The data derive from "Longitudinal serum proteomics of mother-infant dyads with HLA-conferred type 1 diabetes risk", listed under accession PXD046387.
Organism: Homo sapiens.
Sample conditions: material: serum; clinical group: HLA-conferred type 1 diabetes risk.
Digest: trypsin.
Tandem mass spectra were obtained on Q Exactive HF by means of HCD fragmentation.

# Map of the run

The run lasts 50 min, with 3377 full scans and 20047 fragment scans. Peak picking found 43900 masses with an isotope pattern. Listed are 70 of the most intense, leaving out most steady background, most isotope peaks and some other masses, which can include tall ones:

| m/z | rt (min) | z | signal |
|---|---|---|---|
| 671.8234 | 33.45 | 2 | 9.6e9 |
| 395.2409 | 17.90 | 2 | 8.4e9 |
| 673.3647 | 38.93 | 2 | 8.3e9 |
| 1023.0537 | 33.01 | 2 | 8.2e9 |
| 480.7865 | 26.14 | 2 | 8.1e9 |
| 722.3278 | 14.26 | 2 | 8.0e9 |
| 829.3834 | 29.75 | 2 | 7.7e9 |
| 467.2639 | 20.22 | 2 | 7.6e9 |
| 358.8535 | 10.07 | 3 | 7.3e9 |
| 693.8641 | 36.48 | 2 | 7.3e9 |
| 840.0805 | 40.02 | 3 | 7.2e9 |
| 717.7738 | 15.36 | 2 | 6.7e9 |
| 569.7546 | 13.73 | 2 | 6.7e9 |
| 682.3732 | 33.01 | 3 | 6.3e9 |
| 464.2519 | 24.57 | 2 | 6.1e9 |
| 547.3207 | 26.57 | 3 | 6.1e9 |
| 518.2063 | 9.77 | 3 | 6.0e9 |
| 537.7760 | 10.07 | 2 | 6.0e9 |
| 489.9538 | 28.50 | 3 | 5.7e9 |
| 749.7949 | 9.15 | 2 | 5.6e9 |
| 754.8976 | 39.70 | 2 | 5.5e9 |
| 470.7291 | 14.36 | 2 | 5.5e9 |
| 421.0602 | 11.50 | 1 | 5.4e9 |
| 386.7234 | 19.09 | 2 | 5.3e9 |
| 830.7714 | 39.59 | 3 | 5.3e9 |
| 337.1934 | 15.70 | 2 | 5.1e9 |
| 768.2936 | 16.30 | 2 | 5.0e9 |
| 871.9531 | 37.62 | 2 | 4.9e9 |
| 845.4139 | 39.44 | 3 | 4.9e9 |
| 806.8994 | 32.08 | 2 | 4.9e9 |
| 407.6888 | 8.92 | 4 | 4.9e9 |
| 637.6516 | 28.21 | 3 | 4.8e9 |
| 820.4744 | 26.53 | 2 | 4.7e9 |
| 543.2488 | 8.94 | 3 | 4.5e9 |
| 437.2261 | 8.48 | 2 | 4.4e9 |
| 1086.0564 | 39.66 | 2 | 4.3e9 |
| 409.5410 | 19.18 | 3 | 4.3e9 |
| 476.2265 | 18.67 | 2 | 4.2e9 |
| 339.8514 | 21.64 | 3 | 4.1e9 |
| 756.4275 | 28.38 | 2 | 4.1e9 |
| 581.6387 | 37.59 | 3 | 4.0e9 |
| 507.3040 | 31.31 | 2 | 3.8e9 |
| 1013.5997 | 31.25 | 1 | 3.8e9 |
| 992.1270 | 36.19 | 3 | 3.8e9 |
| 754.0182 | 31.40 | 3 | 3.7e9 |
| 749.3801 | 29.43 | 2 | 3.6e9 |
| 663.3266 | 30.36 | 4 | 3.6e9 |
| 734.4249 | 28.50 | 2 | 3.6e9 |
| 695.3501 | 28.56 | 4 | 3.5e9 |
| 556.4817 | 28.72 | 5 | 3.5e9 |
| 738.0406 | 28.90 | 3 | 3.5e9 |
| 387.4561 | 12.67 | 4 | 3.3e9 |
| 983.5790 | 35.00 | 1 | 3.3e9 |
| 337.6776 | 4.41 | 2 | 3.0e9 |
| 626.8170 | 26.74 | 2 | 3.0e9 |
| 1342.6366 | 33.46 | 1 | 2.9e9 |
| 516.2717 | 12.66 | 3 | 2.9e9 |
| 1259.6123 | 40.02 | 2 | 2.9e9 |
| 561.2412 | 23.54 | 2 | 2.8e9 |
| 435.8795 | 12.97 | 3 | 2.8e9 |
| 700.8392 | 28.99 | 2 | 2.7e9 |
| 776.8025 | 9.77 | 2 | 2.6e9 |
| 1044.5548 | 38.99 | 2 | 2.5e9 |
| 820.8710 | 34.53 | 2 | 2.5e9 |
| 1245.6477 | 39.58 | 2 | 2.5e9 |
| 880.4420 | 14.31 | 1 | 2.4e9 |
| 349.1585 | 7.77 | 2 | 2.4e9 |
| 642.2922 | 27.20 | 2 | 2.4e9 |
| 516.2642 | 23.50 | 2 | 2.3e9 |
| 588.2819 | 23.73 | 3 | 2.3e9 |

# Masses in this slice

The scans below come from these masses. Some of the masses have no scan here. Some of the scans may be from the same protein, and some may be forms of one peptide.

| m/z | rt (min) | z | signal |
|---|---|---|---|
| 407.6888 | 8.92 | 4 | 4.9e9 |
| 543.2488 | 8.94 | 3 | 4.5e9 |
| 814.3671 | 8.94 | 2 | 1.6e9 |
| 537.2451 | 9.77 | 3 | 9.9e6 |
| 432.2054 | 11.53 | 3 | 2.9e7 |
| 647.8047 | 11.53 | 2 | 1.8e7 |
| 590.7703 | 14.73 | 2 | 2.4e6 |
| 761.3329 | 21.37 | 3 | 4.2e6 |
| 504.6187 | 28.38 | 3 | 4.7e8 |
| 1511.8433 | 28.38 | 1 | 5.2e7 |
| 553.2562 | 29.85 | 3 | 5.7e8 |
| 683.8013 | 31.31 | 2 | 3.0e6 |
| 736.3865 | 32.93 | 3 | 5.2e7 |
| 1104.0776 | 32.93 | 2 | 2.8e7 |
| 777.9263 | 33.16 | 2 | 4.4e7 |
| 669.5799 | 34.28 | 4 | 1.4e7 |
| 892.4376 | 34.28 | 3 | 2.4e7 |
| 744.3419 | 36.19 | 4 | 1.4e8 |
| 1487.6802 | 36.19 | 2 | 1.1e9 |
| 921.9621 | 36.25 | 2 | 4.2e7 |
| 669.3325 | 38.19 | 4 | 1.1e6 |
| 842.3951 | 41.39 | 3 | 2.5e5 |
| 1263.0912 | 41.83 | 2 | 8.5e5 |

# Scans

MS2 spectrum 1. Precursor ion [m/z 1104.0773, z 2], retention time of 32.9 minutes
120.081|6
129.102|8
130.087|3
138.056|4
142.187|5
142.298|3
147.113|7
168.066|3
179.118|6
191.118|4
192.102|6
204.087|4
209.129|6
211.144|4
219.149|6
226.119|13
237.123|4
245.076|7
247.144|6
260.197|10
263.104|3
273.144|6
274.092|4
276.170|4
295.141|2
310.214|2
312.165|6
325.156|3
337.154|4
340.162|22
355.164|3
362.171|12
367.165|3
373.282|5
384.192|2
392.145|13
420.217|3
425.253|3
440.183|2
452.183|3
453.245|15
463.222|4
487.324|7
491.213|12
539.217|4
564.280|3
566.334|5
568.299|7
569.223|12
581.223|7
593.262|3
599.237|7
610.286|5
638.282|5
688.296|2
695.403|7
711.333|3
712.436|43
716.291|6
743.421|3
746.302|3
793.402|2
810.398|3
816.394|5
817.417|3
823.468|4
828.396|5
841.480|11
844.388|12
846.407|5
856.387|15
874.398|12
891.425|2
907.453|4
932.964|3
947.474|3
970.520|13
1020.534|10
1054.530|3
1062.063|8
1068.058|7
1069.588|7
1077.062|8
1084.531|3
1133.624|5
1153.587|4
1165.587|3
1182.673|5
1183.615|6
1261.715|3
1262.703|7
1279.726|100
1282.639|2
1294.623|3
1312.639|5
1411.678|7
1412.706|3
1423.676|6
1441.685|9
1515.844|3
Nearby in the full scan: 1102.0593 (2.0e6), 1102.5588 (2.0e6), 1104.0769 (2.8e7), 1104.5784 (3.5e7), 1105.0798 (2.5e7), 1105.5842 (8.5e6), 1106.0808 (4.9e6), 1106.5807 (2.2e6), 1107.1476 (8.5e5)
Putative IDs:
* VFDEFK(+162.05)PLVEEPQNLIK (90%)
Source protein: Albumin (ALB, P02768)
Assignments: 120.081 is immonium F | 129.102 is y1-H2O+ | 130.087 is y1-NH3+ | 147.113 is y1+ | 211.144 is internal-PL | 219.149 is a2+ | 226.119 is internal-PQ | 245.076 is internal-DE | 247.144 is b2+ | 260.197 is y2+ | 263.104 is internal-FD | 310.214 is internal-PLV | 340.162 is internal-PQN | 355.164 is internal-EPQ | 362.171 is b3+ | 373.282 is y3+ | 392.145 is internal-FDE | 453.245 is internal-PQNL | 463.222 is a4+ | 487.324 is y4+ | 491.213 is b4+ | 539.217 is internal-FDEF | 566.334 is internal-PQNLI | 568.299 is internal-PLVEE | 610.286 is a5+ | 638.282 is b5+ | 695.403 is y6-NH3+ | 712.436 is y6+ | 823.468 is y7-H2O+ | 841.480 is y7+ | 970.520 is y8+ | 1069.588 is y9+ | 1182.673 is y10+ | 1261.715 is y11-H2O+ | 1262.703 is y11-NH3+ | 1279.726 is y11+

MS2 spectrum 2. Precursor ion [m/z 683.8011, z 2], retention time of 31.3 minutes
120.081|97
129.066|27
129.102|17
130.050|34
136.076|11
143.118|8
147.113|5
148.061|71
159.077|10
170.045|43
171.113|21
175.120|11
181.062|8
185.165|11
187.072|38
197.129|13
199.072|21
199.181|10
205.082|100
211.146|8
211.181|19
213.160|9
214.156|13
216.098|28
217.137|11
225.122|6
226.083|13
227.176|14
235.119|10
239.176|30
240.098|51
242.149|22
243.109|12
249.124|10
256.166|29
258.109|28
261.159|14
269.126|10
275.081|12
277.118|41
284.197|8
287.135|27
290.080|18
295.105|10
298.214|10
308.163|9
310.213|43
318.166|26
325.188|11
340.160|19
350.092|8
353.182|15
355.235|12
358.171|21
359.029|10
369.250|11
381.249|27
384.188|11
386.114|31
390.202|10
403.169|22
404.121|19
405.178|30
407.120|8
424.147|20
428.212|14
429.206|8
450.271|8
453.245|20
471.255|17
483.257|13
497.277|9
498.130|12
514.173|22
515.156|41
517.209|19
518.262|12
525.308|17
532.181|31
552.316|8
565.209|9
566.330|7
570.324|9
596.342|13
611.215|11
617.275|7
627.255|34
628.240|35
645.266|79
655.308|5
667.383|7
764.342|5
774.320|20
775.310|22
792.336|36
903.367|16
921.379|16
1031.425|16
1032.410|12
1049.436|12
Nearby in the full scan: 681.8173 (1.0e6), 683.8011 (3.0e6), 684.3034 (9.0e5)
Putative IDs:
* QNC(+57.02)ELFEQLGE (99%)
Source protein: Albumin (ALB, P02768)
Assignments: 120.081 is immonium F | 130.050 is y1-H2O+ | 143.118 is internal-LG-CO | 148.061 is y1+ | 171.113 is internal-LG | 187.072 is y2-H2O+ | 205.082 is y2+ | 214.156 is internal-QL-CO | 226.083 is b2-NH3+ | 240.098 is internal-EQ-H2O | 242.149 is internal-QL | 243.109 is b2+ | 249.124 is internal-FE-CO | 258.109 is internal-EQ | 261.159 is internal-LF | 275.081 is internal-NC(+57.02) | 277.118 is internal-FE | 290.080 is internal-C(+57.02)E | 318.166 is y3+ | 386.114 is b3-NH3+ | 390.202 is internal-ELF | 404.121 is internal-NC(+57.02)E | 405.178 is internal-FEQ | 428.212 is y4-H2O+ | 514.173 is b4-H2O+ | 515.156 is b4-NH3+ | 517.209 is internal-NC(+57.02)EL | 518.262 is internal-LFEQ | 532.181 is b4+ | 617.275 is a5+ | 627.255 is b5-H2O+ | 628.240 is b5-NH3+ | 645.266 is b5+ | 764.342 is a6+ | 774.320 is b6-H2O+ | 775.310 is b6-NH3+ | 792.336 is b6+ | 903.367 is b7-H2O+ | 921.379 is b7+ | 1031.425 is b8-H2O+ | 1032.410 is b8-NH3+ | 1049.436 is b8+

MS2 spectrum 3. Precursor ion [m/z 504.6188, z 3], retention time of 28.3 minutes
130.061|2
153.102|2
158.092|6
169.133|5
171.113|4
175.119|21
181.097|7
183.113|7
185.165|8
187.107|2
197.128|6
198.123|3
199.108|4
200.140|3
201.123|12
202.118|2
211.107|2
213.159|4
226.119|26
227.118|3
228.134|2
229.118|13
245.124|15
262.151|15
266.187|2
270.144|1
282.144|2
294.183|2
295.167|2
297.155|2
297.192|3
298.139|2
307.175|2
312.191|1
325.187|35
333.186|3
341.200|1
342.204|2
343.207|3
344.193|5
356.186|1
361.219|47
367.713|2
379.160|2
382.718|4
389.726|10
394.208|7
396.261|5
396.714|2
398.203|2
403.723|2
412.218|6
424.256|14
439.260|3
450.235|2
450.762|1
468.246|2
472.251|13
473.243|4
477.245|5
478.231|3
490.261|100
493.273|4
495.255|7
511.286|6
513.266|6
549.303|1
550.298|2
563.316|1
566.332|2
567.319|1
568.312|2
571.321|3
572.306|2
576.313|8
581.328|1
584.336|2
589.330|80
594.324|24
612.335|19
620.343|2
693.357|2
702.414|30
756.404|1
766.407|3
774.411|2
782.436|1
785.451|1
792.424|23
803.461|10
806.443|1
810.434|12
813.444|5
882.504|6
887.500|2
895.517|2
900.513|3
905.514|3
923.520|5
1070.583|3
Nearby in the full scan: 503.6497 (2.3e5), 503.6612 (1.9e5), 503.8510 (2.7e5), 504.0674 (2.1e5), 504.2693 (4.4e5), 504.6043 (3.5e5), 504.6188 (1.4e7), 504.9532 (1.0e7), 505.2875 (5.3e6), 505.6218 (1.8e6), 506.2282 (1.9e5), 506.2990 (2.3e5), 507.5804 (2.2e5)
Putative IDs:
* VPQVSTPTLVEVSR (98%)
Source protein: Albumin (ALB, P02768)
Assignments: 158.092 is y1-NH3+ | 169.133 is a2+ | 171.113 is internal-TP-CO | 175.119 is y1+ | 181.097 is internal-TP-H2O | 185.165 is internal-LV-CO | 187.107 is internal-VS | 197.128 is b2+ | 198.123 is internal-PQ-CO | 199.108 is internal-TP | 200.140 is internal-QV-CO | 201.123 is internal-VE-CO | 211.107 is internal-VE-H2O | 213.159 is internal-LV | 226.119 is internal-PQ | 228.134 is internal-QV | 229.118 is internal-VE | 245.124 is y2-NH3+ | 262.151 is y2+ | 294.183 is internal-PTL-H2O | 295.167 is y5++ | 297.192 is a3+ | 307.175 is b3-H2O+ | 312.191 is internal-PTL | 325.187 is b3+ | 342.204 is internal-LVE | 343.207 is y3-H2O+ | 344.193 is y3-NH3+ | 361.219 is y3+ | 396.261 is a4+ | 412.218 is internal-PQVS | 424.256 is b4+ | 450.762 is y8++ | 472.251 is y4-H2O+ | 490.261 is y4+ | 493.273 is b5-H2O+ | 511.286 is b5+ | 513.266 is internal-PQVST | 571.321 is y5-H2O+ | 572.306 is y5-NH3+ | 584.336 is a6+ | 589.330 is y5+ | 612.335 is b6+ | 702.414 is y6+ | 782.436 is a8+ | 785.451 is y7-H2O+ | 792.424 is b8-H2O+ | 803.461 is y7+ | 810.434 is b8+ | 882.504 is y8-H2O+ | 895.517 is a9+ | 900.513 is y8+ | 905.514 is b9-H2O+ | 923.520 is b9+ | 1070.583 is y10-H2O+

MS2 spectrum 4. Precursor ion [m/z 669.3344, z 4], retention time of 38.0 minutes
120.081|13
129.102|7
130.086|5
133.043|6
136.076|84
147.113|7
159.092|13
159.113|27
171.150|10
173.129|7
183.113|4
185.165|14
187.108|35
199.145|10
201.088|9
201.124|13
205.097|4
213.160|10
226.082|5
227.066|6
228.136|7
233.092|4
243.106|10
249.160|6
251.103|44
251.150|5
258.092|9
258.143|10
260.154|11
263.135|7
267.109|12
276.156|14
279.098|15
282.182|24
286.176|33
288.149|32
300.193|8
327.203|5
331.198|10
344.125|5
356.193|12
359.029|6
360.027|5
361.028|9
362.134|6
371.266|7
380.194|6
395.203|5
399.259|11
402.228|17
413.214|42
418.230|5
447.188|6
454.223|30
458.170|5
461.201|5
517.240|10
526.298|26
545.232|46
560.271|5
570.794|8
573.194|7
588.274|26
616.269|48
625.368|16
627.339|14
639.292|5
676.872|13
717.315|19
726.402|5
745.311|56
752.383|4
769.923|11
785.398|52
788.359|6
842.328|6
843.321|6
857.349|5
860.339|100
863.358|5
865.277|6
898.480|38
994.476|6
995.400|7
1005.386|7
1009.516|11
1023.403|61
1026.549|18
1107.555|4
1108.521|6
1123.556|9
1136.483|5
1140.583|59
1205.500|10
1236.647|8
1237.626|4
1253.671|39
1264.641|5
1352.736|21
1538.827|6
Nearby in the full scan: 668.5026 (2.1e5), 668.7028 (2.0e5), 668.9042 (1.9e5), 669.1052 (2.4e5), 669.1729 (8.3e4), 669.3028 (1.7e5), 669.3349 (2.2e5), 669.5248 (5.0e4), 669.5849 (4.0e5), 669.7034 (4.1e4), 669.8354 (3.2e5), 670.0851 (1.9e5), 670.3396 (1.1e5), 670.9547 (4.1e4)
Putative IDs:
* RMPC(+57.02)AEDYLSVVLNQLC(+57.02)VLHEK (99%)
Source protein: Albumin (ALB, P02768)
Assignments: 129.102 is y1-H2O+ | 130.086 is y1-NH3+ | 133.043 is immonium C(cam) | 136.076 is immonium Y | 147.113 is y1+ | 159.113 is internal-SV-CO | 171.150 is internal-VV-CO | 173.129 is internal-LS-CO | 183.113 is internal-LS-H2O | 185.165 is internal-VL-CO | 187.108 is internal-SV | 199.145 is internal-VV | 201.088 is internal-AE | 201.124 is internal-LS | 213.160 is internal-VL | 228.136 is internal-LN | 251.103 is internal-DY-CO | 251.150 is internal-LH | 258.092 is internal-PC(+57.02) | 258.143 is y2-H2O+ | 260.154 is a2+ | 267.109 is internal-HE | 276.156 is y2+ | 279.098 is internal-DY | 282.182 is internal-LSV-H2O | 286.176 is internal-SVV | 288.149 is b2+ | 300.193 is internal-LSV | 327.203 is internal-VLN | 356.193 is internal-LNQ | 380.194 is internal-LHE | 395.203 is y3-H2O+ | 399.259 is internal-LSVV | 413.214 is y3+ | 458.170 is internal-PC(+57.02)AE | 517.240 is a4+ | 526.298 is y4+ | 545.232 is b4+ | 570.794 is y9++ | 573.194 is internal-PC(+57.02)AED | 588.274 is a5+ | 616.269 is b5+ | 625.368 is y5+ | 627.339 is y10++ | 676.872 is y11++ | 717.315 is a6+ | 726.402 is y12++ | 745.311 is b6+ | 769.923 is y13++ | 785.398 is y6+ | 842.328 is b7-H2O+ | 860.339 is b7+ | 898.480 is y7+ | 1005.386 is b8-H2O+ | 1009.516 is y8-NH3+ | 1023.403 is b8+ | 1026.549 is y8+ | 1123.556 is y9-NH3+ | 1136.483 is b9+ | 1140.583 is y9+ | 1205.500 is b10-H2O+ | 1236.647 is y10-NH3+ | 1253.671 is y10+ | 1352.736 is y11+ | 1538.827 is y13+

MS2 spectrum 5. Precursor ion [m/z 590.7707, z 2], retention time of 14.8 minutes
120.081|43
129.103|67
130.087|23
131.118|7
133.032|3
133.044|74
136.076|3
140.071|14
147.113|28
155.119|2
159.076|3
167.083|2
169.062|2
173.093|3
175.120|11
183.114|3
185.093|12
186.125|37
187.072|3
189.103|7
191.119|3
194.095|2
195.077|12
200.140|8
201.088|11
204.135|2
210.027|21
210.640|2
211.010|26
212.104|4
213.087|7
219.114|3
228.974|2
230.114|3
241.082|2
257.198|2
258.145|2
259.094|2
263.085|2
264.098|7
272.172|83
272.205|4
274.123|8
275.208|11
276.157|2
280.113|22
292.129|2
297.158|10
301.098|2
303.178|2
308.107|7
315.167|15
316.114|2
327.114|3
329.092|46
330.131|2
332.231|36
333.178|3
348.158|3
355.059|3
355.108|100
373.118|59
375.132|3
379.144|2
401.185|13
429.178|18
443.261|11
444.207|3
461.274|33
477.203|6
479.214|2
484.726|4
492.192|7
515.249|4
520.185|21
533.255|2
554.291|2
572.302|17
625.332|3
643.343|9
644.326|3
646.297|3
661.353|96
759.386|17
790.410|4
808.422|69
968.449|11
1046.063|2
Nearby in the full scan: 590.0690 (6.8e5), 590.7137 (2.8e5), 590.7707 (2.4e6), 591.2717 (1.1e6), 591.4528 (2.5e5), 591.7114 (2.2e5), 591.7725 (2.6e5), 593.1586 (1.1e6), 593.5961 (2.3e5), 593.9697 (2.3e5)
Putative IDs:
* (-18.01)-ETC(+57.02)FAEEGKK (75%)
Source protein: Albumin (ALB, P02768), if the peptide is right
Assignments: 120.081 is immonium F | 129.103 is y1-H2O+ | 130.087 is y1-NH3+ | 133.044 is immonium C(cam) | 147.113 is y1+ | 159.076 is internal-EG-CO | 169.062 is internal-EG-H2O | 173.093 is internal-AE-CO | 185.093 is a2+ | 186.125 is internal-GK | 187.072 is internal-EG | 191.119 is internal-FA-CO | 195.077 is b2-H2O+ | 201.088 is internal-AE | 213.087 is b2+ | 219.114 is internal-FA | 241.082 is internal-EE-H2O | 257.198 is y2-H2O+ | 259.094 is internal-EE | 275.208 is y2+ | 280.113 is internal-C(+57.02)F-CO | 297.158 is internal-EGK-H2O | 308.107 is internal-C(+57.02)F | 315.167 is internal-EGK | 316.114 is internal-EEG | 330.131 is internal-AEE | 332.231 is y3+ | 348.158 is internal-FAE | 355.108 is b3-H2O+ | 373.118 is b3+ | 379.144 is internal-C(+57.02)FA | 443.261 is y4-H2O+ | 444.207 is internal-EEGK | 461.274 is y4+ | 477.203 is internal-FAEE | 484.726 is y8++ | 492.192 is a4+ | 520.185 is b4+ | 572.302 is y5-H2O+ | 643.343 is y6-H2O+ | 644.326 is y6-NH3+ | 661.353 is y6+ | 790.410 is y7-H2O+ | 808.422 is y7+ | 968.449 is y8+

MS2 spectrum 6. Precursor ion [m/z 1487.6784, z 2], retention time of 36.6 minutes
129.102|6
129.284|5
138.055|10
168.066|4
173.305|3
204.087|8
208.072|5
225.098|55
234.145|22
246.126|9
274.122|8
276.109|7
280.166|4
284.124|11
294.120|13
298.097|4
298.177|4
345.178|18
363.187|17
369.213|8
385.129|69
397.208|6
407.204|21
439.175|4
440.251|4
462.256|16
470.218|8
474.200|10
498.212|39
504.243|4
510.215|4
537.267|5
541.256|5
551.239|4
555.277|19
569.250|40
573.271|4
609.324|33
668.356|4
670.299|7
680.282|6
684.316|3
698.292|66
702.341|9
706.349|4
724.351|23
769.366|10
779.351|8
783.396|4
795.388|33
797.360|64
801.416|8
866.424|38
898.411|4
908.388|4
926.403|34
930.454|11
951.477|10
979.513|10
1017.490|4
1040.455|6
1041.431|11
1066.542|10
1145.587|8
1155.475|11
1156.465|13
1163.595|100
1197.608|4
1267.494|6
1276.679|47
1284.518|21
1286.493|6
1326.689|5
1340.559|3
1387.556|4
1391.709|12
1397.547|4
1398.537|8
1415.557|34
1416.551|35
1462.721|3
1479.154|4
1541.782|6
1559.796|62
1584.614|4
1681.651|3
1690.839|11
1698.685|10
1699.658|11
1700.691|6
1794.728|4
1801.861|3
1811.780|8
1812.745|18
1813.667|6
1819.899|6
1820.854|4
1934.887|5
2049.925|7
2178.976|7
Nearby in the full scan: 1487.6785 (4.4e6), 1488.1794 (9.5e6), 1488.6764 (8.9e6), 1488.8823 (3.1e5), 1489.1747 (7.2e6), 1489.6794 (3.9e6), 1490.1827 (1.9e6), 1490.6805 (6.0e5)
Putative IDs:
* SHC(+57.02)IAEVENDEMPADLPSLAADFVESK (99%)
Source protein: Albumin (ALB, P02768)
Assignments: 129.102 is y1-H2O+ | 225.098 is b2+ | 234.145 is y2+ | 246.126 is internal-C(+57.02)I-CO | 274.122 is internal-C(+57.02)I | 280.166 is internal-LPS-H2O | 284.124 is internal-PAD | 298.097 is internal-HC(+57.02) | 298.177 is internal-LPS | 345.178 is y3-H2O+ | 363.187 is y3+ | 369.213 is internal-PSLA | 385.129 is b3+ | 397.208 is internal-PADL | 440.251 is internal-PSLAA | 462.256 is y4+ | 470.218 is a4+ | 474.200 is internal-C(+57.02)IAE | 498.212 is b4+ | 541.256 is a5+ | 551.239 is b5-H2O+ | 555.277 is internal-PSLAAD | 569.250 is b5+ | 609.324 is y5+ | 670.299 is a6+ | 680.282 is b6-H2O+ | 698.292 is b6+ | 724.351 is y6+ | 769.366 is a7+ | 779.351 is b7-H2O+ | 795.388 is y7+ | 797.360 is b7+ | 866.424 is y8+ | 898.411 is a8+ | 908.388 is b8-H2O+ | 926.403 is b8+ | 979.513 is y9+ | 1040.455 is b9+ | 1066.542 is y10+ | 1145.587 is y11-H2O+ | 1155.475 is b10+ | 1163.595 is y11+ | 1267.494 is b11-NH3+ | 1276.679 is y12+ | 1284.518 is b11+ | 1387.556 is a12+ | 1391.709 is y13+ | 1397.547 is b12-H2O+ | 1398.537 is b12-NH3+ | 1415.557 is b12+ | 1416.551 is b12+ iso1 | 1479.154 is precursor-NH3++ | 1541.782 is y15-H2O+ | 1559.796 is y15+ | 1681.651 is b15-NH3+ | 1690.839 is y16+ | 1698.685 is b15+ | 1794.728 is b16-NH3+ | 1801.861 is y17-H2O+

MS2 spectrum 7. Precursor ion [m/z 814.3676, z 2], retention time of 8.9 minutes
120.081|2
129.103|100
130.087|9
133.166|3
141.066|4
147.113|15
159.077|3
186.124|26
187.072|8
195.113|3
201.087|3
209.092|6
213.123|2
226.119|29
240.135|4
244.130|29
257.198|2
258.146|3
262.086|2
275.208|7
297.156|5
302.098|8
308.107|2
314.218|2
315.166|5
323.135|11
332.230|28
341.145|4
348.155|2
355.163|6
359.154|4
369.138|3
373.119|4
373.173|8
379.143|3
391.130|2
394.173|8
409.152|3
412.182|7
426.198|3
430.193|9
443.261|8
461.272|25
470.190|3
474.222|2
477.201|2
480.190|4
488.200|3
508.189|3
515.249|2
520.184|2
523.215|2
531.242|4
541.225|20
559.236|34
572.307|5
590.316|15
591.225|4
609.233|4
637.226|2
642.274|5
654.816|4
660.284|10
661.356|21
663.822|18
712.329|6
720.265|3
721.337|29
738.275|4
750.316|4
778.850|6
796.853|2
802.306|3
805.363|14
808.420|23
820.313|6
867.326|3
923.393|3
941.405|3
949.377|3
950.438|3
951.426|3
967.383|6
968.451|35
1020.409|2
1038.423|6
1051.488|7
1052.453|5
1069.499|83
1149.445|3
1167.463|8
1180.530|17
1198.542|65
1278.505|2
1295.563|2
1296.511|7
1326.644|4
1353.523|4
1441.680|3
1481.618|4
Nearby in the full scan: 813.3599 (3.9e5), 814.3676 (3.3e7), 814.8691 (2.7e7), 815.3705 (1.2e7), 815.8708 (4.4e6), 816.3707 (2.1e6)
Putative IDs:
* ADDKETC(+57.02)FAEEGKK (99%)
Source protein: Albumin (ALB, P02768)
Assignments: 120.081 is immonium F | 129.103 is y1-H2O+ | 130.087 is y1-NH3+ | 147.113 is y1+ | 159.077 is a2+ | 186.124 is internal-GK | 187.072 is b2+ | 201.087 is internal-AE | 240.135 is internal-KE-H2O | 244.130 is internal-DK | 257.198 is y2-H2O+ | 258.146 is internal-KE | 262.086 is internal-TC(+57.02) | 275.208 is y2+ | 297.156 is internal-EGK-H2O | 302.098 is b3+ | 308.107 is internal-C(+57.02)F | 314.218 is y3-H2O+ | 315.166 is internal-EGK | 332.230 is y3+ | 348.155 is internal-FAE | 355.163 is internal-DKE-H2O | 359.154 is internal-DDK | 373.119 is internal-ETC(+57.02)-H2O | 373.173 is internal-DKE | 379.143 is internal-C(+57.02)FA | 391.130 is internal-ETC(+57.02) | 409.152 is internal-TC(+57.02)F | 412.182 is b4-H2O+ | 430.193 is b4+ | 443.261 is y4-H2O+ | 461.272 is y4+ | 474.222 is internal-DKET | 477.201 is internal-FAEE | 480.190 is internal-TC(+57.02)FA | 488.200 is internal-DDKE | 508.189 is internal-C(+57.02)FAE | 531.242 is a5+ | 541.225 is b5-H2O+ | 559.236 is b5+ | 572.307 is y5-H2O+ | 590.316 is y5+ | 642.274 is b6-H2O+ | 654.816 is y11-H2O++ | 660.284 is b6+ | 661.356 is y6+ | 663.822 is y11++ | 712.329 is y12-H2O++ | 721.337 is y12++ | 778.850 is y13++ | 802.306 is b7-H2O+ | 805.363 is precursor-H2O++ | 808.420 is y7+ | 820.313 is b7+ | 949.377 is b8-H2O+ | 950.438 is y8-H2O+ | 951.426 is y8-NH3+ | 967.383 is b8+ | 968.451 is y8+ | 1020.409 is b9-H2O+ | 1038.423 is b9+ | 1051.488 is y9-H2O+ | 1069.499 is y9+ | 1149.445 is b10-H2O+ | 1167.463 is b10+ | 1180.530 is y10-H2O+ | 1198.542 is y10+ | 1278.505 is b11-H2O+ | 1296.511 is b11+ | 1326.644 is y11+ | 1353.523 is b12+ | 1481.618 is b13+

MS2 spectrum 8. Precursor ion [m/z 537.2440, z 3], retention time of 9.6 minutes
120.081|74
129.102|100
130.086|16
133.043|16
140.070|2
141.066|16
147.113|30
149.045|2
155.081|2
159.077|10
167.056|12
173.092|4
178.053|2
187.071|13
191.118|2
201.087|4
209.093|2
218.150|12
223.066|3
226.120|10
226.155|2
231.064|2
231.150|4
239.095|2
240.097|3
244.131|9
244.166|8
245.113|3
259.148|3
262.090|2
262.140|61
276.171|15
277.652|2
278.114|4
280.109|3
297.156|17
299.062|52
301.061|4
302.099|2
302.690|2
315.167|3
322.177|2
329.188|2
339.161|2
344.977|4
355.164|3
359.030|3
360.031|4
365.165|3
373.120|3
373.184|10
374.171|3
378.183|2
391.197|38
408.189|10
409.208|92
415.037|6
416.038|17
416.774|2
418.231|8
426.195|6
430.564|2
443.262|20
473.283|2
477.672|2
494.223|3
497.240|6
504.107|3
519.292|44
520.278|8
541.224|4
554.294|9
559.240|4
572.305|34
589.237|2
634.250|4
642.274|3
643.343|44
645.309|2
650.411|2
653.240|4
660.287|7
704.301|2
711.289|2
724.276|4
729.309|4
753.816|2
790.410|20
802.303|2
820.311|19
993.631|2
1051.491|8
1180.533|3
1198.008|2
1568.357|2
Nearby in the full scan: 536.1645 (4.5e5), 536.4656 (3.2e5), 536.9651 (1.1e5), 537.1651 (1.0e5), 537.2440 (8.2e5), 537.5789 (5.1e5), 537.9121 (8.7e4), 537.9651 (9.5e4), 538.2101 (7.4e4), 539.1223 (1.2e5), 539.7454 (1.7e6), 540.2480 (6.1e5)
Relative to scan 7, this peptide measures about 18.01 Da lighter. Recurring here: scan 7's b2+, b3+, b5+, b6+, b7+ and y1+. Moved by the same mass: that scan's y4+ to 443.262, y5+ to 572.305, y6+ to 643.343, y7+ to 790.410, y9+ to 1051.491.
Putative IDs:
* ADDKETC(+57.02)FAEE(-18.01)GKK (75%)
* ADDKETC(+57.02)FAE(-18.01)EGKK (15%)
Source protein: Albumin (ALB, P02768)
Assignments, taking the likeliest candidate: 120.081 is immonium F | 129.102 is y1-H2O+ | 130.086 is y1-NH3+ | 133.043 is immonium C(cam) | 147.113 is y1+ | 159.077 is a2+ | 187.071 is b2+ | 277.652 is y5-H2O++ | 297.156 is internal-E(-18.01)GK | 302.099 is b3+ | 322.177 is y6++ | 443.262 is y4+ | 541.224 is b5-H2O+ | 554.294 is y5-H2O+ | 559.240 is b5+ | 572.305 is y5+ | 642.274 is b6-H2O+ | 643.343 is y6+ | 660.287 is b6+ | 790.410 is y7+ | 802.303 is b7-H2O+ | 820.311 is b7+ | 1051.491 is y9+ | 1180.533 is y10+

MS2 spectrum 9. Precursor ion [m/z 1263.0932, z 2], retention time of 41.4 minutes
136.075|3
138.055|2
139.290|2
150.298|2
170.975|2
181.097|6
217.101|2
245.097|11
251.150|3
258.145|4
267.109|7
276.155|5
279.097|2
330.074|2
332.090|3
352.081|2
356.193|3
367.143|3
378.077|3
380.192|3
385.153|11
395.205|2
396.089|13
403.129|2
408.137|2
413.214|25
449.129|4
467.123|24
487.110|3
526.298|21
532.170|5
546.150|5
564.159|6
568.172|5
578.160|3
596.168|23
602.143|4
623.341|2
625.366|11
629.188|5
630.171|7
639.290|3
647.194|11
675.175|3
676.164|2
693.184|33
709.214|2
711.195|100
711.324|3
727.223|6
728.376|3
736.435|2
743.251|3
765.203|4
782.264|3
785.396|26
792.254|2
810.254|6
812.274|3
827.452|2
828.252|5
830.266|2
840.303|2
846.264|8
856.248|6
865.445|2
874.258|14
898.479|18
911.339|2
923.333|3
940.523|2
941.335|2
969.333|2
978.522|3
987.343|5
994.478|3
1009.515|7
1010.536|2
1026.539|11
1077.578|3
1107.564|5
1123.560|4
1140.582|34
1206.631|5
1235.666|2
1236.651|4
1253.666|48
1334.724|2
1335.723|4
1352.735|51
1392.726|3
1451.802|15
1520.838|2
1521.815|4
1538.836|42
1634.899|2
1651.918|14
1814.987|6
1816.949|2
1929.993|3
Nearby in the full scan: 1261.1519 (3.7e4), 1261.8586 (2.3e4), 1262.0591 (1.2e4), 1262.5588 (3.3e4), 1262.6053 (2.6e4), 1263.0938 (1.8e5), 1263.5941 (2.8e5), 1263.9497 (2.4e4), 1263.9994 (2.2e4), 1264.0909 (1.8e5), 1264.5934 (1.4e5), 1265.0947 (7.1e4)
Against scan 4, the neutral mass is about 149.14 Da lighter. The peaks in common include that scan's y5+, y6+, y7+, y8+, y9+, y10+, y11+ and y13+. Shifted by that mass: scan 4's b4+ to 396.089 (b3+ here), b5+ to 467.123 (b4+ here), b6+ to 596.168 (b5+ here), b7+ to 711.195 (b6+ here), b8+ to 874.258 (b7+ here).
Putative IDs:
* M(+15.99)PC(+47.98)AEDYLSVVLNQLC(+57.02)VLHEK (85%)
Source protein: Albumin (ALB, P02768)
Assignments: 136.075 is immonium Y | 181.097 is b2-CH4SO+ | 217.101 is a2+ | 245.097 is b2+ | 251.150 is internal-LH | 258.145 is y2-H2O+ | 267.109 is internal-HE | 276.155 is y2+ | 279.097 is internal-DY | 332.090 is b3-CH4SO+ | 352.081 is internal-C(+47.98)AE | 356.193 is internal-LNQ | 378.077 is b3-H2O+ | 380.192 is internal-LHE | 395.205 is y3-H2O+ | 396.089 is b3+ | 403.129 is b4-CH4SO+ | 408.137 is internal-EDY | 413.214 is y3+ | 467.123 is b4+ | 526.298 is y4+ | 532.170 is b5-CH4SO+ | 564.159 is internal-PC(+47.98)AED | 568.172 is a5+ | 578.160 is b5-H2O+ | 596.168 is b5+ | 625.366 is y5+ | 647.194 is b6-CH4SO+ | 693.184 is b6-H2O+ | 711.195 is b6+ | 727.223 is internal-PC(+47.98)AEDY | 785.396 is y6+ | 846.264 is a7+ | 856.248 is b7-H2O+ | 874.258 is b7+ | 898.479 is y7+ | 969.333 is b8-H2O+ | 987.343 is b8+ | 1009.515 is y8-NH3+ | 1026.539 is y8+ | 1123.560 is y9-NH3+ | 1140.582 is y9+ | 1235.666 is y10-H2O+ | 1253.666 is y10+ | 1334.724 is y11-H2O+ | 1352.735 is y11+ | 1451.802 is y12+ | 1521.815 is y13-NH3+ | 1538.836 is y13+ | 1634.899 is y14-NH3+ | 1651.918 is y14+ | 1814.987 is y15+ | 1929.993 is y16+

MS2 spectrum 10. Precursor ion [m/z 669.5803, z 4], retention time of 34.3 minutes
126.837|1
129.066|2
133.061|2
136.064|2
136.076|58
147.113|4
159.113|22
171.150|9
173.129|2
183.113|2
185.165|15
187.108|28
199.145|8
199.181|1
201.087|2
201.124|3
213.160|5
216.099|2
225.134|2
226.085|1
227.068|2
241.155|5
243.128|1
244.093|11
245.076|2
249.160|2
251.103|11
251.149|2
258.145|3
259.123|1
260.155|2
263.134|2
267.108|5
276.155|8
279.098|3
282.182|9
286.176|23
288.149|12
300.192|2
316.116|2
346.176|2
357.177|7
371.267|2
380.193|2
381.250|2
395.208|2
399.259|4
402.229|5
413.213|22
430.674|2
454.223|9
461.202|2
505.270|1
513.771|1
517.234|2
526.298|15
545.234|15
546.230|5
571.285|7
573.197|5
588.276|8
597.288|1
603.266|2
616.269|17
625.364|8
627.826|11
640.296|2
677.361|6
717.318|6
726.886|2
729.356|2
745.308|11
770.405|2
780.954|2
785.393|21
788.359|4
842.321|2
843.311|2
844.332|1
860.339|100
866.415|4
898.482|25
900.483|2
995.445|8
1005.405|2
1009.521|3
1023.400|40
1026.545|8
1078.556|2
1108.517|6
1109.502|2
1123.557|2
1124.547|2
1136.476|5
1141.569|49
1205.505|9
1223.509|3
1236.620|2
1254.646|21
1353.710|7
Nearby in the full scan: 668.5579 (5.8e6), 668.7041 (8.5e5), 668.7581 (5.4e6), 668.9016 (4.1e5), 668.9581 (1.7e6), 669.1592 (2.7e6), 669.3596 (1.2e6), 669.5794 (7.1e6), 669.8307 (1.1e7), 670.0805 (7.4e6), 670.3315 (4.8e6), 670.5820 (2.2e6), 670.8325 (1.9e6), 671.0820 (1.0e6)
Compared with scan 4, this peptide measures about 0.98 Da heavier. Shared peaks include that scan's y1+, y2+, y3+, y4+, y5+, y6+, y7+ and y8+. Shifted by that mass, divided by the ion's charge: that scan's y9+ to 1141.569, y9++ to 571.285, y10+ to 1254.646, y10++ to 627.826, y11+ to 1353.710.
Putative IDs:
* RMPC(+57.02)AEDYLSVVLN(+0.98)QLC(+57.02)VLHEK (98%)
Source protein: Albumin (ALB, P02768)
Assignments: 136.064 is b2-NH3++ | 136.076 is immonium Y | 147.113 is y1+ | 159.113 is internal-SV-CO | 171.150 is internal-VV-CO | 173.129 is internal-LS-CO | 183.113 is internal-LS-H2O | 185.165 is internal-VL-CO | 187.108 is internal-SV | 199.145 is internal-VV | 201.087 is internal-AE | 201.124 is internal-LS | 213.160 is internal-VL | 216.099 is internal-N(+0.98)Q-CO | 227.068 is internal-ED-H2O | 244.093 is internal-N(+0.98)Q | 245.076 is internal-ED | 251.103 is internal-DY-CO | 251.149 is internal-LH | 258.145 is y2-H2O+ | 260.155 is a2+ | 267.108 is internal-HE | 276.155 is y2+ | 279.098 is internal-DY | 282.182 is internal-LSV-H2O | 286.176 is internal-SVV | 288.149 is b2+ | 300.192 is internal-LSV | 316.116 is internal-AED | 357.177 is internal-LN(+0.98)Q | 380.193 is internal-LHE | 395.208 is y3-H2O+ | 399.259 is internal-LSVV | 413.213 is y3+ | 430.674 is b7++ | 505.270 is y8-NH3++ | 513.771 is y8++ | 517.234 is a4+ | 526.298 is y4+ | 545.234 is b4+ | 571.285 is y9++ | 573.197 is internal-PC(+57.02)AED | 588.276 is a5+ | 603.266 is b10-H2O++ | 616.269 is b5+ | 625.364 is y5+ | 627.826 is y10++ | 677.361 is y11++ | 717.318 is a6+ | 726.886 is y12++ | 745.308 is b6+ | 770.405 is y13++ | 785.393 is y6+ | 842.321 is b7-H2O+ | 843.311 is b7-NH3+ | 860.339 is b7+ | 898.482 is y7+ | 1005.405 is b8-H2O+ | 1009.521 is y8-NH3+ | 1023.400 is b8+ | 1026.545 is y8+ | 1123.557 is y9-H2O+ | 1124.547 is y9-NH3+ | 1136.476 is b9+ | 1141.569 is y9+ | 1205.505 is b10-H2O+ | 1223.509 is b10+ | 1236.620 is y10-H2O+ | 1254.646 is y10+ | 1353.710 is y11+

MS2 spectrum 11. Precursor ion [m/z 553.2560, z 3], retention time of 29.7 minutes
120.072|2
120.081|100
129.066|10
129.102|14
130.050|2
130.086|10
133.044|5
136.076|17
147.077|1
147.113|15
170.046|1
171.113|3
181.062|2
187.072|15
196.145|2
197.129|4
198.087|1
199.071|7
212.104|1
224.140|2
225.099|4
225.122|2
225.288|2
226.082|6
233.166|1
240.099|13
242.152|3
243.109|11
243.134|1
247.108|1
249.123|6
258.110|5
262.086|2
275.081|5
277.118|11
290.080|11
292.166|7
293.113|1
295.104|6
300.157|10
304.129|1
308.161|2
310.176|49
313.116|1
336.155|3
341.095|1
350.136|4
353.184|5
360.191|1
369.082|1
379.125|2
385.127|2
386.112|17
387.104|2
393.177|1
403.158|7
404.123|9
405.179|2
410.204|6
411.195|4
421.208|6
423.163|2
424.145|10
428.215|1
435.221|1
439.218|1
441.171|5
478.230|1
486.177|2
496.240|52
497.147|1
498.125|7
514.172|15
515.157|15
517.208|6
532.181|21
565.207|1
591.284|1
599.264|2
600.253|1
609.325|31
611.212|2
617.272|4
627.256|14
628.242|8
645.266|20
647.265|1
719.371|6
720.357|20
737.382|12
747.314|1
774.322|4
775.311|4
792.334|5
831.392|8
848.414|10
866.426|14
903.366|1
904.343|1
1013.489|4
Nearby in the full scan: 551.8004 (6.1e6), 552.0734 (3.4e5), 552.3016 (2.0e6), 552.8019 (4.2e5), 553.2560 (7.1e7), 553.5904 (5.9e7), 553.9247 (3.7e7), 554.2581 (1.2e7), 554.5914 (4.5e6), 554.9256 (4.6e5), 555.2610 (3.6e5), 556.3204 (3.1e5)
Compared with scan 2, the neutral mass is about 291.16 Da heavier. The peaks in common include scan 2's b2+, b4+, b5+ and b6+. Moved by the same mass: scan 2's y1+ to 439.218 (y3+ here), y2+ to 496.240 (y4+ here), y3+ to 609.325 (y5+ here).
Putative IDs:
* QNC(+57.02)ELFEQLGEYK (99%)
Source protein: Albumin (ALB, P02768)
Assignments: 120.081 is immonium F | 129.102 is y1-H2O+ | 130.086 is y1-NH3+ | 133.044 is immonium C(cam) | 136.076 is immonium Y | 147.077 is y2-NH3++ | 147.113 is y1+ | 171.113 is internal-LG | 187.072 is internal-GE | 225.099 is b2-H2O+ | 225.122 is internal-EL-H2O | 226.082 is b2-NH3+ | 240.099 is internal-EQ-H2O | 242.152 is internal-QL | 243.109 is b2+ | 243.134 is internal-EL | 249.123 is internal-FE-CO | 258.110 is internal-EQ | 262.086 is internal-C(+57.02)E-CO | 275.081 is internal-NC(+57.02) | 277.118 is internal-FE | 290.080 is internal-C(+57.02)E | 292.166 is y2-H2O+ | 293.113 is internal-EY | 300.157 is internal-LGE | 310.176 is y2+ | 350.136 is internal-GEY | 360.191 is y6-H2O++ | 385.127 is b3-H2O+ | 386.112 is b3-NH3+ | 404.123 is internal-NC(+57.02)E | 405.179 is internal-FEQ | 421.208 is y3-H2O+ | 428.215 is internal-EQLG | 439.218 is y3+ | 478.230 is y4-H2O+ | 496.240 is y4+ | 514.172 is b4-H2O+ | 515.157 is b4-NH3+ | 517.208 is internal-NC(+57.02)EL | 532.181 is b4+ | 609.325 is y5+ | 617.272 is a5+ | 627.256 is b5-H2O+ | 628.242 is b5-NH3+ | 645.266 is b5+ | 719.371 is y6-H2O+ | 720.357 is y6-NH3+ | 737.382 is y6+ | 774.322 is b6-H2O+ | 775.311 is b6-NH3+ | 792.334 is b6+ | 848.414 is y7-H2O+ | 866.426 is y7+ | 903.366 is b7-H2O+ | 904.343 is b7-NH3+ | 1013.489 is y8+

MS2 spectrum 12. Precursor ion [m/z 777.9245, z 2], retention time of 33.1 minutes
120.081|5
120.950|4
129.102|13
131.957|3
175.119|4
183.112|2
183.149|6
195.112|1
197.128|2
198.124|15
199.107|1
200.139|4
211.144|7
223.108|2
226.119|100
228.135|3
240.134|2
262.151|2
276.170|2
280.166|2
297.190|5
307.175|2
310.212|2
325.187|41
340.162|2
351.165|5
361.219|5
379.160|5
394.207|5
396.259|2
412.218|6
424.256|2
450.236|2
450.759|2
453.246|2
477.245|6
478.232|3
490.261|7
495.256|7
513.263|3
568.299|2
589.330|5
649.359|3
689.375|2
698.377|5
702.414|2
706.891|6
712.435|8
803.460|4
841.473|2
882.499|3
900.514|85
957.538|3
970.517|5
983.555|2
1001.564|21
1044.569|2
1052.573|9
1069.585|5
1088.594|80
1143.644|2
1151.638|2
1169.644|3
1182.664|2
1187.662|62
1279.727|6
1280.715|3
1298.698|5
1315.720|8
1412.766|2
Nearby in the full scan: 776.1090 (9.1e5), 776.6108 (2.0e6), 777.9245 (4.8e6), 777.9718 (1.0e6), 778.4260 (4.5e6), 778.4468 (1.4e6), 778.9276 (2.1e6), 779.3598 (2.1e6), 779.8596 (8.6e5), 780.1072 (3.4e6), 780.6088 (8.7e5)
Against scan 3, this peptide measures about 43.00 Da heavier. The peaks in common include that scan's y2+, y3+, y4+, y5+, y6+, y7+, y8+ and y8++. Moved by the same mass: scan 3's b2+ to 240.134.
Putative IDs:
* (+43.01)-VPQVSTPTLVEVSR (80%)
Source protein: Albumin (ALB, P02768), if the peptide is right
Assignments: 175.119 is y1+ | 198.124 is internal-PQ-CO | 199.107 is internal-TP | 200.139 is internal-QV-CO | 226.119 is internal-PQ | 228.135 is internal-QV | 240.134 is b2+ | 262.151 is y2+ | 325.187 is internal-PQV | 351.165 is b3-NH3+ | 361.219 is y3+ | 412.218 is internal-PQVS | 450.236 is b4-NH3+ | 450.759 is y8++ | 490.261 is y4+ | 513.263 is internal-PQVST | 589.330 is y5+ | 649.359 is y12-H2O++ | 698.377 is y13-NH3++ | 702.414 is y6+ | 706.891 is y13++ | 803.460 is y7+ | 882.499 is y8-H2O+ | 900.514 is y8+ | 983.555 is y9-H2O+ | 1001.564 is y9+ | 1088.594 is y10+ | 1169.644 is y11-H2O+ | 1187.662 is y11+ | 1298.698 is y12-NH3+ | 1315.720 is y12+ | 1412.766 is y13+

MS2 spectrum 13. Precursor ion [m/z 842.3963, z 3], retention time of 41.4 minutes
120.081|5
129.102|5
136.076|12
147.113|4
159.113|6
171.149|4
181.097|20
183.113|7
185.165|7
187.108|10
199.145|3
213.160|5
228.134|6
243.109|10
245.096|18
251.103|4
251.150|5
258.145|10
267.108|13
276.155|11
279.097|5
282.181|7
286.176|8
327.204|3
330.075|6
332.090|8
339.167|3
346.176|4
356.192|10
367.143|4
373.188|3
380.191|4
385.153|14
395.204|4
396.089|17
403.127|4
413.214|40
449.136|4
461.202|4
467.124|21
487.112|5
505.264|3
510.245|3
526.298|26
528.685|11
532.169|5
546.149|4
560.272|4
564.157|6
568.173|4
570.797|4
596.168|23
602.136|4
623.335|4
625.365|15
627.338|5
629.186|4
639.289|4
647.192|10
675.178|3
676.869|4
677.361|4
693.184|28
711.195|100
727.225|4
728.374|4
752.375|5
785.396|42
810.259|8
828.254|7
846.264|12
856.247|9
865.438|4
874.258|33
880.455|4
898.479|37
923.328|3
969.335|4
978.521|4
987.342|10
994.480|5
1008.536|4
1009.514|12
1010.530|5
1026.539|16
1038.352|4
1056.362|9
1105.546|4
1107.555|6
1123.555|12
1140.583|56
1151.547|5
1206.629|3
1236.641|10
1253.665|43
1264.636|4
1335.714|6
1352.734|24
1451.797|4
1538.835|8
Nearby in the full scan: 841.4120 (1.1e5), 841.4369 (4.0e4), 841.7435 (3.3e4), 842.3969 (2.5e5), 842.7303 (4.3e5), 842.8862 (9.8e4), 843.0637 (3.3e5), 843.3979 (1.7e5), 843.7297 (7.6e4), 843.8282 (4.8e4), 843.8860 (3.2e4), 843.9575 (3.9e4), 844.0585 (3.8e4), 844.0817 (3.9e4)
Same neutral mass as scan 9, in a different charge state and at about the same time. Recurring here: scan 9's y6+, y7+, y8+, y9+, y10+, y11+, y12+ and y13+.
Putative IDs:
* M(+15.99)PC(+47.98)AEDYLSVVLNQLC(+57.02)VLHEK (90%)
Source protein: Albumin (ALB, P02768)
Assignments: 129.102 is y1-H2O+ | 136.076 is immonium Y | 147.113 is y1+ | 159.113 is internal-SV-CO | 171.149 is internal-VV-CO | 181.097 is b2-CH4SO+ | 185.165 is internal-VL-CO | 187.108 is internal-SV | 199.145 is internal-VV | 213.160 is internal-VL | 228.134 is internal-LN | 243.109 is internal-NQ | 245.096 is b2+ | 251.103 is internal-DY-CO | 251.150 is internal-LH | 258.145 is y2-H2O+ | 267.108 is internal-HE | 276.155 is y2+ | 279.097 is internal-DY | 286.176 is internal-SVV | 327.204 is internal-VLN | 332.090 is b3-CH4SO+ | 356.192 is internal-LNQ | 373.188 is internal-LC(+57.02)V | 380.191 is internal-LHE | 395.204 is y3-H2O+ | 396.089 is b3+ | 403.127 is b4-CH4SO+ | 413.214 is y3+ | 449.136 is internal-PC(+47.98)AE | 467.124 is b4+ | 505.264 is y8-NH3++ | 510.245 is internal-C(+57.02)VLH | 526.298 is y4+ | 532.169 is b5-CH4SO+ | 564.157 is internal-PC(+47.98)AED | 568.173 is a5+ | 570.797 is y9++ | 596.168 is b5+ | 625.365 is y5+ | 627.338 is y10++ | 647.192 is b6-CH4SO+ | 676.869 is y11++ | 693.184 is b6-H2O+ | 711.195 is b6+ | 727.225 is internal-PC(+47.98)AEDY | 785.396 is y6+ | 810.259 is b7-CH4SO+ | 846.264 is a7+ | 856.247 is b7-H2O+ | 874.258 is b7+ | 898.479 is y7+ | 969.335 is b8-H2O+ | 987.342 is b8+ | 1008.536 is y8-H2O+ | 1009.514 is y8-NH3+ | 1026.539 is y8+ | 1056.362 is b9-H2O+ | 1123.555 is y9-NH3+ | 1140.583 is y9+ | 1236.641 is y10-NH3+ | 1253.665 is y10+ | 1335.714 is y11-NH3+ | 1352.734 is y11+ | 1451.797 is y12+ | 1538.835 is y13+

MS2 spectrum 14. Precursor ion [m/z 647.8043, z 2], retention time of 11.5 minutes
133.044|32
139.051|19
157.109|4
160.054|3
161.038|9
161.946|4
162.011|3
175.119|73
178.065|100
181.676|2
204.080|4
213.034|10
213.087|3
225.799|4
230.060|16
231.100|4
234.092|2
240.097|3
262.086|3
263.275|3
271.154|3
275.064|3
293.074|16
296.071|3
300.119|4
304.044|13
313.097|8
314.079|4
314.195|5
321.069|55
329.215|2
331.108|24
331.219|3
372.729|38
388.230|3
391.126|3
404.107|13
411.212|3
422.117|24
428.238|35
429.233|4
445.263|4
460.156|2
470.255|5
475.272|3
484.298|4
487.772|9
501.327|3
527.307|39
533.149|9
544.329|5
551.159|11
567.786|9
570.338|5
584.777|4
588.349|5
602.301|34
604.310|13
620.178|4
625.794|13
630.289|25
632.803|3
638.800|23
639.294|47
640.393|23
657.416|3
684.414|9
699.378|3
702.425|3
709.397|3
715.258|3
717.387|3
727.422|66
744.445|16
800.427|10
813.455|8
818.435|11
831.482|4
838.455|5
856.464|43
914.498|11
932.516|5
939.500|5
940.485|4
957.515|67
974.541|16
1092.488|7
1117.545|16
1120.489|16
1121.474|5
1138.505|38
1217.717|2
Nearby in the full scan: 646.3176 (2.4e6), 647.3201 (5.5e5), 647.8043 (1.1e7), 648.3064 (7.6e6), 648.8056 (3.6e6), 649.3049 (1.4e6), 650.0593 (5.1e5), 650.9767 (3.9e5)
Putative IDs:
* C(+57.02)C(+57.02)TESLVNRR (99%)
Source protein: Albumin (ALB, P02768)
Assignments: 133.044 is a1+ | 157.109 is y1-H2O+ | 175.119 is y1+ | 213.087 is internal-TE-H2O | 231.100 is internal-TE | 234.092 is internal-C(+57.02)T-CO | 262.086 is internal-C(+57.02)T | 271.154 is internal-NR | 293.074 is a2+ | 314.195 is y2-NH3+ | 321.069 is b2+ | 329.215 is y5++ | 331.219 is y2+ | 372.729 is y6++ | 391.126 is internal-C(+57.02)TE | 404.107 is b3-H2O+ | 422.117 is b3+ | 428.238 is y3-NH3+ | 429.233 is internal-ESLV | 445.263 is y3+ | 487.772 is y8++ | 527.307 is y4-NH3+ | 533.149 is b4-H2O+ | 544.329 is y4+ | 551.159 is b4+ | 567.786 is y9++ | 620.178 is b5-H2O+ | 638.800 is precursor-H2O++ | 639.294 is precursor-NH3++ | 640.393 is y5-NH3+ | 657.416 is y5+ | 727.422 is y6-NH3+ | 744.445 is y6+ | 856.464 is y7-NH3+ | 957.515 is y8-NH3+ | 974.541 is y8+ | 1092.488 is a9+ | 1117.545 is y9-NH3+ | 1120.489 is b9+

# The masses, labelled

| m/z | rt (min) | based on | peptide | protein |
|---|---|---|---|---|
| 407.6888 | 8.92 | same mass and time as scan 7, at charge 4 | ADDKETC(+57.02)FAEEGKK | ALB |
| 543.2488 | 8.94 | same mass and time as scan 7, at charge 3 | ADDKETC(+57.02)FAEEGKK | ALB |
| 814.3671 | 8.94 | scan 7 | ADDKETC(+57.02)FAEEGKK | ALB |
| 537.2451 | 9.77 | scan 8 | ADDKETC(+57.02)FAEE(-18.01)GKK (site uncertain) | ALB |
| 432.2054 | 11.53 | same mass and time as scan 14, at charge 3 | C(+57.02)C(+57.02)TESLVNRR | ALB |
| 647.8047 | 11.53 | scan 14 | C(+57.02)C(+57.02)TESLVNRR | ALB |
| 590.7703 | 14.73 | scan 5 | (-18.01)-ETC(+57.02)FAEEGKK (uncertain) | ALB, if the peptide is right |
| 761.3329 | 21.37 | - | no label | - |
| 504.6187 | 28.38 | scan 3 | VPQVSTPTLVEVSR | ALB |
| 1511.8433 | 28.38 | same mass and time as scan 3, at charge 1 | VPQVSTPTLVEVSR | ALB |
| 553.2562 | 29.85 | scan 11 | QNC(+57.02)ELFEQLGEYK | ALB |
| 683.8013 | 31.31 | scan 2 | QNC(+57.02)ELFEQLGE | ALB |
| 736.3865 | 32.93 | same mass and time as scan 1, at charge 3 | VFDEFK(+162.05)PLVEEPQNLIK | ALB |
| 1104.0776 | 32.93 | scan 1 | VFDEFK(+162.05)PLVEEPQNLIK | ALB |
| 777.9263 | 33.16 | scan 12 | (+43.01)-VPQVSTPTLVEVSR (uncertain) | ALB, if the peptide is right |
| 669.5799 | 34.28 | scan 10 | RMPC(+57.02)AEDYLSVVLN(+0.98)QLC(+57.02)VLHEK | ALB |
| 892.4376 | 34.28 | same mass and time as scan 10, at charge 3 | RMPC(+57.02)AEDYLSVVLN(+0.98)QLC(+57.02)VLHEK | ALB |
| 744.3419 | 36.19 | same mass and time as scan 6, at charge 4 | SHC(+57.02)IAEVENDEMPADLPSLAADFVESK | ALB |
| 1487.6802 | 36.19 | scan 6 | SHC(+57.02)IAEVENDEMPADLPSLAADFVESK | ALB |
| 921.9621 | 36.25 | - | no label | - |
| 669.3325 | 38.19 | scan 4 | RMPC(+57.02)AEDYLSVVLNQLC(+57.02)VLHEK | ALB |
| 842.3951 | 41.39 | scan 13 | M(+15.99)PC(+47.98)AEDYLSVVLNQLC(+57.02)VLHEK | ALB |
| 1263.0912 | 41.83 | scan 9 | M(+15.99)PC(+47.98)AEDYLSVVLNQLC(+57.02)VLHEK | ALB |

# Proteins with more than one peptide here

- Scans 1, 2, 3, 4, 6, 7, 8, 9, 10, 11, 13 and 14: 9 peptides of Albumin (ALB, P02768). These scans cover residues 311-337, 397-426, 439-452, 469-490, 500-509 and 585-598 of its 609 residues. Scans 5 and 12 may belong here too.